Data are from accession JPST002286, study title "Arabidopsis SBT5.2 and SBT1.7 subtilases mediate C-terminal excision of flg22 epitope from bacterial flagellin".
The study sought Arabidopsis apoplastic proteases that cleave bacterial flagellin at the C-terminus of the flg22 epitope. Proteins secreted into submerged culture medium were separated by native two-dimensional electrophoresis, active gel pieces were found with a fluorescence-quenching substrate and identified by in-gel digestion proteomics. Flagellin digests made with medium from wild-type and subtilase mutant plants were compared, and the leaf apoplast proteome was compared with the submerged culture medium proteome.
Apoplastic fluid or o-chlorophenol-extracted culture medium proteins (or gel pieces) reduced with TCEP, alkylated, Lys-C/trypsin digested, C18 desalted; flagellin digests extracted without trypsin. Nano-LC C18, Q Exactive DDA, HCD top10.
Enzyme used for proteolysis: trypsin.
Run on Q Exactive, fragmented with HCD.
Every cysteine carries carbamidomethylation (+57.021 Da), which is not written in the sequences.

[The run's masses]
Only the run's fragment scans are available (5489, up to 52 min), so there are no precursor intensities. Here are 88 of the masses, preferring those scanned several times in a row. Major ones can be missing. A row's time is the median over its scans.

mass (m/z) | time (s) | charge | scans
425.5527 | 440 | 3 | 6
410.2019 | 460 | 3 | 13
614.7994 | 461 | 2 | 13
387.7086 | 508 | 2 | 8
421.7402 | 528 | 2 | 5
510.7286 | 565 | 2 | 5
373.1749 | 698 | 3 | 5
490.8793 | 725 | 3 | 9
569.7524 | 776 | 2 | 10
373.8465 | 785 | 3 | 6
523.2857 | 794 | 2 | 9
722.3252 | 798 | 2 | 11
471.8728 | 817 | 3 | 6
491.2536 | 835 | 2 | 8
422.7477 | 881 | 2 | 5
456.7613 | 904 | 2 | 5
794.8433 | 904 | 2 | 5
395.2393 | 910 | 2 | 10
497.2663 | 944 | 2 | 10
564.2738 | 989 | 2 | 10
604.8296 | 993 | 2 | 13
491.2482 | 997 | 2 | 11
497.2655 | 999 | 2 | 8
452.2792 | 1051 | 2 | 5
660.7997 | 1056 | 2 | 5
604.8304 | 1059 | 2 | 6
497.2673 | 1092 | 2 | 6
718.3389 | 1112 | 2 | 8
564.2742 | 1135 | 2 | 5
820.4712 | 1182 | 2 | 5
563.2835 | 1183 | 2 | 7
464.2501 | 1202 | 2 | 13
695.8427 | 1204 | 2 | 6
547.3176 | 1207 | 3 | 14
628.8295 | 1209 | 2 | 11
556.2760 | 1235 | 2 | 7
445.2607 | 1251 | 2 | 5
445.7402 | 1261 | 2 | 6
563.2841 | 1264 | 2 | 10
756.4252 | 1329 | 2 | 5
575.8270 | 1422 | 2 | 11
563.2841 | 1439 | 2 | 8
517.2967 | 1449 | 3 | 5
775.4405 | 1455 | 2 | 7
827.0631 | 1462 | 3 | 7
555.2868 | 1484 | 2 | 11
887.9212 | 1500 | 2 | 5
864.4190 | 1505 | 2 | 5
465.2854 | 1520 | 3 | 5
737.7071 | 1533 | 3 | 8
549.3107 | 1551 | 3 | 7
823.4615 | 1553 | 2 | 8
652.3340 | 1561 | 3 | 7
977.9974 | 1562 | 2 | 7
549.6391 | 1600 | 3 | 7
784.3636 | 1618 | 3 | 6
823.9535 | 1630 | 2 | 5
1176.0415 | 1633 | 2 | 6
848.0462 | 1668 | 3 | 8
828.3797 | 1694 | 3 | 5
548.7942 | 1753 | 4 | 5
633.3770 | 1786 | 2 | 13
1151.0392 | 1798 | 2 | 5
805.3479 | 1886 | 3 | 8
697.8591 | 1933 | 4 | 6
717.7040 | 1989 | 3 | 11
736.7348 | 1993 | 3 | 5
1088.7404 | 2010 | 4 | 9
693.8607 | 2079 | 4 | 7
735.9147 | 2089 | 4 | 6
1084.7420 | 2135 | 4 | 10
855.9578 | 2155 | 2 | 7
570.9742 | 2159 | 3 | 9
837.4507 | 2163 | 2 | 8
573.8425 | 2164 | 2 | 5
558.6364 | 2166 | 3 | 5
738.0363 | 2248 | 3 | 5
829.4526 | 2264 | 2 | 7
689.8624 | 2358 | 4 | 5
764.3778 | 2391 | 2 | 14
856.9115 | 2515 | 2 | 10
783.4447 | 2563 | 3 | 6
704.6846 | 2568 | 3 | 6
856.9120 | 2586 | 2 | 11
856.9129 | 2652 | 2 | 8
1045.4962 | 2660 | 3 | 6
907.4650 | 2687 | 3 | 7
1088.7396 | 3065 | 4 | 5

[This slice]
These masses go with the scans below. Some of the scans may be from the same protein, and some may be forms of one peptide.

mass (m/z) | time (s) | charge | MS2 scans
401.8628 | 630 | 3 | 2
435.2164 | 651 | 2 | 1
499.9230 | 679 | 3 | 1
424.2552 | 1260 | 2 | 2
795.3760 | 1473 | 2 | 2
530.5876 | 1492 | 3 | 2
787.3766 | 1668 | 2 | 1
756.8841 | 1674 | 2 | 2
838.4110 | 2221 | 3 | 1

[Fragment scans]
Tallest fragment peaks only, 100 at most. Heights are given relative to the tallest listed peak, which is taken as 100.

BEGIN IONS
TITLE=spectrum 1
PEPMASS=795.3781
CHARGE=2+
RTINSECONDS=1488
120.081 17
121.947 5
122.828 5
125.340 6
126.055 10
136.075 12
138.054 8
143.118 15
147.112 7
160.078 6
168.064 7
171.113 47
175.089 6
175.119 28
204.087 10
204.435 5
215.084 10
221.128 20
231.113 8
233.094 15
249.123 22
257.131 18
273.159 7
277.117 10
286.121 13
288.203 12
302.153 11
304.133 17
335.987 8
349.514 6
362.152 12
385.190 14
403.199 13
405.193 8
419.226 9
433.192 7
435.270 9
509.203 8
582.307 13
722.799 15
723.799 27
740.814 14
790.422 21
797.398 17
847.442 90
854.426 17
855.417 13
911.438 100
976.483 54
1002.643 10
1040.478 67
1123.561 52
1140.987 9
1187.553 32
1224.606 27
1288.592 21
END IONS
Marked peaks: y1 = 175.119, y2 = 288.203, y3 = 435.270, y4 = 582.307, y6 = 797.398, y7 = 854.426, y8 = 911.438, y9 = 1040.478, y10 = 1187.553, y11 = 1288.592, b2 = 171.113, b3 = 302.153, b4 = 403.199, y7-CH4SO = 790.422, y8-CH4SO = 847.442, y9-CH4SO = 976.483, y11-CH4SO = 1224.606, b4-H2O = 385.190, a2 = 143.118, int(MT-H2O) = 215.084, int(TF-CO) = 221.128, int(TF-H2O) = 231.113, int(MT) = 233.094, int(TF) = 249.123, int(FE) = 277.117, int(AMT-H2O) = 286.121, int(AMT) = 304.133, int(MTFE) = 509.203, imm(F) = 120.081
Best match: VAMTFEGGSQM[Oxidation]FLR
Match probability: 0.99
Not ruled out: nothing close
From: Eukaryotic aspartyl protease family protein (At3g51330, Q84WU7, Arabidopsis thaliana)

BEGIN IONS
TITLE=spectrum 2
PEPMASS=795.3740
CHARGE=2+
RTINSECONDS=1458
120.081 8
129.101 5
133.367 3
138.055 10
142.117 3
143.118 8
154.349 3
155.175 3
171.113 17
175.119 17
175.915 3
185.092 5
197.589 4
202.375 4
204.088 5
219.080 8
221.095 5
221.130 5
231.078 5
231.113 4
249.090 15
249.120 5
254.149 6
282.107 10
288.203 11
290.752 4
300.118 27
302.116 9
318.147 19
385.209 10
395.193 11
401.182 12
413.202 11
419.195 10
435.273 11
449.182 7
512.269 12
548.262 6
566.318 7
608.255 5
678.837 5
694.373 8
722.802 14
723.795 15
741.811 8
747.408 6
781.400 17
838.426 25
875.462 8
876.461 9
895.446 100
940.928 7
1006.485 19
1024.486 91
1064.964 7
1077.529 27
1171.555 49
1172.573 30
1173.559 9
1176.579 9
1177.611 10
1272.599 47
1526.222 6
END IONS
Same precursor as scan 1. A modification may sit on another residue here, which would move the fragments between the two sites. Shared peaks include that scan's b2, y1, y2 and y3.
Marked peaks: y1 = 175.119, y2 = 288.203, y3 = 435.273, y4 = 566.318, y5 = 694.373, y6 = 781.400, y7 = 838.426, y8 = 895.446, y9 = 1024.486, y10 = 1171.555, y11 = 1272.599, b2 = 171.113, b3 = 318.147, b4 = 419.195, y9-H2O = 1006.485, b3-CH4SO = 254.149, b4-H2O = 401.182, a2 = 143.118, int(AM[Oxidation]) = 219.080, int(M[Oxidation]T-CO) = 221.095, int(M[Oxidation]T-H2O) = 231.078, int(M[Oxidation]T) = 249.090, imm(F) = 120.081
Best match: VAM[Oxidation]TFEGGSQMFLR
Match probability: 0.99
Not ruled out: nothing close
From: Eukaryotic aspartyl protease family protein (At3g51330, Q84WU7, Arabidopsis thaliana)

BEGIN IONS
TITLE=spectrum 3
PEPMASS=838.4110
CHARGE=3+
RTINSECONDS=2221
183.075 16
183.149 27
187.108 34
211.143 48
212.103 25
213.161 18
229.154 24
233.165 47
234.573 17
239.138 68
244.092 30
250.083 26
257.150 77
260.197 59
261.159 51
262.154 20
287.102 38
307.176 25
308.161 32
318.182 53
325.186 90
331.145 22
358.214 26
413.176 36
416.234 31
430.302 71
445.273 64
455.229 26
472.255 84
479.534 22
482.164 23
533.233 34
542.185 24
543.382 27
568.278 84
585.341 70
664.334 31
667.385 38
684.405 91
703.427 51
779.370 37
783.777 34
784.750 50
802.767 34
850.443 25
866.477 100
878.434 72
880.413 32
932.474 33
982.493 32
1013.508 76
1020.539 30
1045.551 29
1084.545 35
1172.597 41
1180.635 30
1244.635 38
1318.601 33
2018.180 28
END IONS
Marked peaks: y2 = 260.197, y4 = 430.302, y5 = 543.382, y6 = 703.427, y7 = 866.477, y8 = 1013.508, y9 = 1084.545, b2 = 212.103, b3 = 325.186, b4 = 472.255, b5 = 585.341, b6 = 684.405, b3-H2O = 307.176, b3-NH3 = 308.161, b4-NH3 = 455.229, b6-NH3 = 667.385, int(CLG) = 331.145, int(PLF) = 358.214
Best match: NPLFIVWNEDNSAM[Oxidation]YCLGILK
Match probability: 0.99
Not ruled out: nothing close
From: Eukaryotic aspartyl protease family protein (At3g51330, Q84WU7, Arabidopsis thaliana)

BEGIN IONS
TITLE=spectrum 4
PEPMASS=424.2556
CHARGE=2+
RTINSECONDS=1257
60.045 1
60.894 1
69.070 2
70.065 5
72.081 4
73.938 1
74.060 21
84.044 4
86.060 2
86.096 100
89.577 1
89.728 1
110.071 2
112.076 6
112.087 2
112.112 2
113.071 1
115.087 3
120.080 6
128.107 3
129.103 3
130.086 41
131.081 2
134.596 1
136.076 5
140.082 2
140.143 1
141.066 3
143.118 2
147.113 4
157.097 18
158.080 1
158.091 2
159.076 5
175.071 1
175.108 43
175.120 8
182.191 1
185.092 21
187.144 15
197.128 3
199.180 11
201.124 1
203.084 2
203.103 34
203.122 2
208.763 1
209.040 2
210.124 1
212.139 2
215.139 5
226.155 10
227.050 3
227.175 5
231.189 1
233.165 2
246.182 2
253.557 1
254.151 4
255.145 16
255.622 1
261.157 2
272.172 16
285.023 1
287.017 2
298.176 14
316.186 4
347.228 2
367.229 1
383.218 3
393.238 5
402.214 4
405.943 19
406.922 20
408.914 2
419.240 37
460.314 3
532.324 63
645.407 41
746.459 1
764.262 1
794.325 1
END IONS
Marked peaks: y1 = 175.120, y2 = 272.172, y3 = 419.240, y4 = 532.324, y5 = 645.407, y6 = 746.459, b2 = 203.103, b3 = 316.186, y1-NH3 = 158.091, y2-NH3 = 255.145, y3-NH3 = 402.214, b2-H2O = 185.092, b3-H2O = 298.176, a1 = 74.060, a2 = 175.108, int(TI-CO) = 187.144, int(TI-H2O) = 197.128, int(IL-CO) = 199.180, int(TI) = 215.139, int(IL) = 227.175, int(LF-CO) = 233.165, int(LF) = 261.157, imm(P) = 70.065, imm(L/I) = 86.096, imm(R-NH3) = 112.087, imm(F) = 120.080
Best match: TTILFPR
Match probability: 0.99
Not ruled out: nothing close
From: Eukaryotic aspartyl protease family protein (At3g51330, Q84WU7, Arabidopsis thaliana)

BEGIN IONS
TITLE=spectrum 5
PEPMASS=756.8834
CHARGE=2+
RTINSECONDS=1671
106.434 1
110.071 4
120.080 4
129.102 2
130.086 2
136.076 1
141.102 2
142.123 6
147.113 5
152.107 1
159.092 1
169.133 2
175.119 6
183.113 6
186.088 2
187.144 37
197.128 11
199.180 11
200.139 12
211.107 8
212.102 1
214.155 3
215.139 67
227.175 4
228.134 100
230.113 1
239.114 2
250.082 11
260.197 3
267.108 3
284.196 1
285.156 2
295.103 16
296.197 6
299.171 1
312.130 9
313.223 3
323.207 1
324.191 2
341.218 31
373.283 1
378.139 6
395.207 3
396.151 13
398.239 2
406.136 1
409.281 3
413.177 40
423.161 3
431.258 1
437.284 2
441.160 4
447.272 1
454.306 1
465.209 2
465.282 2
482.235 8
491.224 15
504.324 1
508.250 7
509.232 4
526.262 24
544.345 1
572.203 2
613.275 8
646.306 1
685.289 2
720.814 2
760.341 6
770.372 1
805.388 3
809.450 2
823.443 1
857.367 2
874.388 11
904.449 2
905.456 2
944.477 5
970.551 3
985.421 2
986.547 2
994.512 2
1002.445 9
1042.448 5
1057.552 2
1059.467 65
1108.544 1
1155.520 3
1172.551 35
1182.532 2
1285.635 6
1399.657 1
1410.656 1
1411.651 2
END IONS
Marked peaks: y1 = 175.119, y3 = 395.207, y4 = 482.235, y5 = 613.275, y6 = 760.341, y7 = 874.388, y8 = 1002.445, y9 = 1059.467, y10 = 1172.551, y11 = 1285.635, b2 = 228.134, b3 = 341.218, b4 = 454.306, y4-NH3 = 465.209, y7-NH3 = 857.367, y8-NH3 = 985.421, y9-NH3 = 1042.448, y10-NH3 = 1155.520, b2-NH3 = 211.107, b3-H2O = 323.207, b3-NH3 = 324.191, a2 = 200.139, a3 = 313.223, int(GQ) = 186.088, int(II-CO) = 199.180, int(II) = 227.175, int(IIG) = 284.196, int(IGQ) = 299.171, int(NIIG) = 398.239, imm(F) = 120.080, imm(Y) = 136.076
Best match: INIIGQNFMSGYR
Match probability: 0.99
Not ruled out: nothing close
From: Eukaryotic aspartyl protease family protein (At3g51330, Q84WU7, Arabidopsis thaliana)

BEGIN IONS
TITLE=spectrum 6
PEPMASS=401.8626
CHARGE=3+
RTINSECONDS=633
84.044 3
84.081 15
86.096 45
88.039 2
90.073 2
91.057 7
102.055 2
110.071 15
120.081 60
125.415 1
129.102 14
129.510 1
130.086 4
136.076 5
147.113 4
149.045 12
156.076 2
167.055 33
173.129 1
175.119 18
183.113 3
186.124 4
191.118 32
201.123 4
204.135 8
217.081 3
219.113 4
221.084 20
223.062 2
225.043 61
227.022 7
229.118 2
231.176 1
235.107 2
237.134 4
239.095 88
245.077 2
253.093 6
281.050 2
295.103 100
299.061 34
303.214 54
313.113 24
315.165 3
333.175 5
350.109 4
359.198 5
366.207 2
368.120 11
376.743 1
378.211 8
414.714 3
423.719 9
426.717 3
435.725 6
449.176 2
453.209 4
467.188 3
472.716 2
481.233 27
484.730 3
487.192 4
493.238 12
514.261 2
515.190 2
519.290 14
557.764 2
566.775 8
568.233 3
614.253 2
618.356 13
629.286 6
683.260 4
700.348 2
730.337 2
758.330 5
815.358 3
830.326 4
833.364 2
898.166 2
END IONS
Marked peaks: y1 = 175.119, y2 = 303.214, y4 = 519.290, y5 = 618.356, y6²⁺ = 378.211, y7²⁺ = 435.725, y8²⁺ = 493.238, y9²⁺ = 566.775, b2 = 219.113, y7-H2O²⁺ = 426.717, y8-NH3²⁺ = 484.730, y9-H2O²⁺ = 557.764, a2 = 191.118, int(DDH) = 368.120, int(DHVT) = 453.209, int(DDHV) = 467.188, int(FDDH) = 515.190, imm(K-NH3) = 84.081, imm(D) = 88.039, imm(H) = 110.071, imm(F) = 120.081
Best match: AFDDHVTDKR
Match probability: 0.99
Not ruled out: nothing close
From: Eukaryotic aspartyl protease family protein (At3g51330, Q84WU7, Arabidopsis thaliana)

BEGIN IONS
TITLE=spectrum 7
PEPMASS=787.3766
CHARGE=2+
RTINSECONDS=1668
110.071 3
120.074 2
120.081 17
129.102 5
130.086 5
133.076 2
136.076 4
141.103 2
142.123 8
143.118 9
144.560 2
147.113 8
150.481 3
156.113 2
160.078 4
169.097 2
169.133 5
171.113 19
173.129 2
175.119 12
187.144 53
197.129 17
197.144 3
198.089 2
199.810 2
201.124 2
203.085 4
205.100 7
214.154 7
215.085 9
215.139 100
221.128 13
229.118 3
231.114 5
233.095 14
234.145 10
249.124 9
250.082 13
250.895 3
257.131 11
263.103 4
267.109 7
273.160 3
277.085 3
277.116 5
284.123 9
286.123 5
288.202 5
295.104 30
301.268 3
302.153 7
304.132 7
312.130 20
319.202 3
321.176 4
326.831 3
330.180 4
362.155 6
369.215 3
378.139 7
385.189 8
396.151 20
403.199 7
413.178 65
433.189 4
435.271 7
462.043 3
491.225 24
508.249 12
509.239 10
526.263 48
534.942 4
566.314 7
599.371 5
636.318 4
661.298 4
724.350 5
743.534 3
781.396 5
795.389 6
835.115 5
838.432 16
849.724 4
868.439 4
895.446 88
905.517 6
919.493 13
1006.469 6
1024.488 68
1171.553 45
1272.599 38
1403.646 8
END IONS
Against scan 2, the neutral mass is about 15.99 Da lighter. Shared peaks include scan 2's y3, y4, y6, y7, y8, y9, y10 and y11. Moved by the same mass: that scan's b3 to 302.153, b4 to 403.199.
Marked peaks: y1 = 175.119, y2 = 288.202, y3 = 435.271, y4 = 566.314, y6 = 781.396, y7 = 838.432, y8 = 895.446, y9 = 1024.488, y10 = 1171.553, y11 = 1272.599, y12 = 1403.646, b2 = 171.113, b3 = 302.153, b4 = 403.199, y9-H2O = 1006.469, b4-H2O = 385.189, b6-H2O = 661.298, a2 = 143.118, int(AMT-H2O) = 286.123, int(AMT) = 304.132, imm(F) = 120.081
Best match: VAMTFEGGSQMFLR
Match probability: 0.99
Not ruled out: nothing close
From: Eukaryotic aspartyl protease family protein (At3g51330, Q84WU7, Arabidopsis thaliana)

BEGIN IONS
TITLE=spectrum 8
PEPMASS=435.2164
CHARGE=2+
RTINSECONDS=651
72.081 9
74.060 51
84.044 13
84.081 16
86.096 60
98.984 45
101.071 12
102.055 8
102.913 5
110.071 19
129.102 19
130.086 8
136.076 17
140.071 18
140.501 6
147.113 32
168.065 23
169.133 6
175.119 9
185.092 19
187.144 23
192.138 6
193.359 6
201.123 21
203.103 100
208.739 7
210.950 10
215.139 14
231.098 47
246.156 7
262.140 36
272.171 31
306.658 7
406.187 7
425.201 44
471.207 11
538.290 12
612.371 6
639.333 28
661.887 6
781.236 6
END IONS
Marked peaks: y1 = 147.113, y2 = 262.140, y3 = 425.201, y4 = 538.290, y5 = 639.333, b2 = 231.098, y1-H2O = 129.102, y1-NH3 = 130.086, a1 = 74.060, a2 = 203.103, int(TI-CO) = 187.144, int(TI) = 215.139, imm(E-H2O) = 84.044, imm(K-NH3) = 84.081, imm(L/I) = 86.096, imm(E) = 102.055, imm(Y) = 136.076
Best match: TETIYDK
Match probability: 0.99
Not ruled out: nothing close
From: non-specific serine/threonine protein kinase (SIF2, A0A1P8AVQ6, Arabidopsis thaliana)

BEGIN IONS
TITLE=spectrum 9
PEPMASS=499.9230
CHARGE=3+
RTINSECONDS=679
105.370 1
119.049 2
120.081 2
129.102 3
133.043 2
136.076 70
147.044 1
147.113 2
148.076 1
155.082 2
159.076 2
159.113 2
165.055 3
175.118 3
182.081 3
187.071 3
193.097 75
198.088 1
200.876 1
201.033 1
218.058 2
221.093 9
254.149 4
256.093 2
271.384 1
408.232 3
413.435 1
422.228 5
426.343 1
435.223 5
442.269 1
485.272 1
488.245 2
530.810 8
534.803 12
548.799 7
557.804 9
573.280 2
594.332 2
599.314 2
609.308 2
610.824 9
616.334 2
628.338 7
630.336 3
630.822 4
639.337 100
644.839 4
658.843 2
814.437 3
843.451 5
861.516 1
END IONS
Marked peaks: nothing assigned
Best match: no confident match

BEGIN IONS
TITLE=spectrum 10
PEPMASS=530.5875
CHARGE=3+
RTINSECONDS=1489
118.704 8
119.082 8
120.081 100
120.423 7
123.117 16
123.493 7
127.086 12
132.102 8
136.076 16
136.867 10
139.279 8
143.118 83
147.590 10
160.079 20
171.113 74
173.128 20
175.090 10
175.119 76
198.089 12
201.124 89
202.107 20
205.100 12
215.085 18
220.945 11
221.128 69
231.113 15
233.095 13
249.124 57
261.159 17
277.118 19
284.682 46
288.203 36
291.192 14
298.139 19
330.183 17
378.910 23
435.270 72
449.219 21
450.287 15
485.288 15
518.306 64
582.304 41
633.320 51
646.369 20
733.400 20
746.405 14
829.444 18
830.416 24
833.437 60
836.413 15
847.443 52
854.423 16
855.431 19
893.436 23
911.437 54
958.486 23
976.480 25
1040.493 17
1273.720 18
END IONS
The same neutral mass as scan 1, in a different charge state and at about the same time. Shared peaks include scan 1's b2, y1, y2, y3, y4, y7, y8 and y9.
Marked peaks: y1 = 175.119, y2 = 288.203, y3 = 435.270, y4 = 582.304, y7 = 854.423, y8 = 911.437, y9 = 1040.493, b2 = 171.113, y4-CH4SO = 518.306, y5-CH4SO = 646.369, y6-CH4SO = 733.400, y7-H2O = 836.413, y8-CH4SO = 847.443, y8-H2O = 893.436, y9-CH4SO = 976.480, a2 = 143.118, imm(F) = 120.081
Best match: VAMTFEGGSQM[Oxidation]FLR
Match probability: 0.99
Not ruled out: nothing close
From: Eukaryotic aspartyl protease family protein (At3g51330, Q84WU7, Arabidopsis thaliana)

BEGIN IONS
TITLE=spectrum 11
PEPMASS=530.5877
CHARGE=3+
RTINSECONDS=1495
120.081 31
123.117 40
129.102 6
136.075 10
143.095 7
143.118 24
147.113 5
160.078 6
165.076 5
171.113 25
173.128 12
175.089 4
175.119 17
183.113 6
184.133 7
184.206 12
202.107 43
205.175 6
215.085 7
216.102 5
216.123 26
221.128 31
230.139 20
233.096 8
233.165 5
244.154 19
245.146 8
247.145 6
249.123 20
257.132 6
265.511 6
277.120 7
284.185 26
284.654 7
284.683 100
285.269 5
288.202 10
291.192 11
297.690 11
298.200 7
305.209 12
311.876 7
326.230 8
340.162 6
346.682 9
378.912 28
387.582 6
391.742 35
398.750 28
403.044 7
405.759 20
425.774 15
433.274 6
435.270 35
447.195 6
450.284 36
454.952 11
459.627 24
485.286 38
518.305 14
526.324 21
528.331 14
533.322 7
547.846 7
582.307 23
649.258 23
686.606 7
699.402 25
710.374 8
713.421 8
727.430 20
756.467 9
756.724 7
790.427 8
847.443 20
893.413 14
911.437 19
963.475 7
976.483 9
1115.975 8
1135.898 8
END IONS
Same neutral mass as scan 1, in a different charge state and at about the same time. Shared peaks include that scan's b2, y1, y2, y3, y4 and y8.
Marked peaks: y1 = 175.119, y2 = 288.202, y3 = 435.270, y4 = 582.307, y5 = 710.374, y8 = 911.437, b2 = 171.113, y4-CH4SO = 518.305, y8-CH4SO = 847.443, y9-CH4SO = 976.483, a2 = 143.118, imm(F) = 120.081
Best match: VAMTFEGGSQM[Oxidation]FLR
Match probability: 0.99
Not ruled out: nothing close
From: Eukaryotic aspartyl protease family protein (At3g51330, Q84WU7, Arabidopsis thaliana)

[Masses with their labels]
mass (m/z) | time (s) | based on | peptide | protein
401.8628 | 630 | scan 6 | AFDDHVTDKR | Eukaryotic aspartyl protease family protein (Q84WU7)
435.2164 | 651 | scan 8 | TETIYDK | SIF2
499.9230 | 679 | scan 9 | not assigned | -
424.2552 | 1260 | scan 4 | TTILFPR | Eukaryotic aspartyl protease family protein (Q84WU7)
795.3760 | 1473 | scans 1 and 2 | VAM[Oxidation]TFEGGSQMFLR | Eukaryotic aspartyl protease family protein (Q84WU7)
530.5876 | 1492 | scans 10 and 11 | VAMTFEGGSQM[Oxidation]FLR | Eukaryotic aspartyl protease family protein (Q84WU7)
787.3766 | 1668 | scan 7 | VAMTFEGGSQMFLR | Eukaryotic aspartyl protease family protein (Q84WU7)
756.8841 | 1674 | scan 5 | INIIGQNFMSGYR | Eukaryotic aspartyl protease family protein (Q84WU7)
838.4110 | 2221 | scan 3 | NPLFIVWNEDNSAM[Oxidation]YCLGILK | Eukaryotic aspartyl protease family protein (Q84WU7)

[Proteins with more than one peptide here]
- Scans 1, 2, 3, 4, 5, 6, 7, 10 and 11: 5 peptides of Eukaryotic aspartyl protease family protein (At3g51330, Q84WU7, Arabidopsis thaliana). These scans cover residues 348-357, 377-418 and 424-436 of its 529 residues.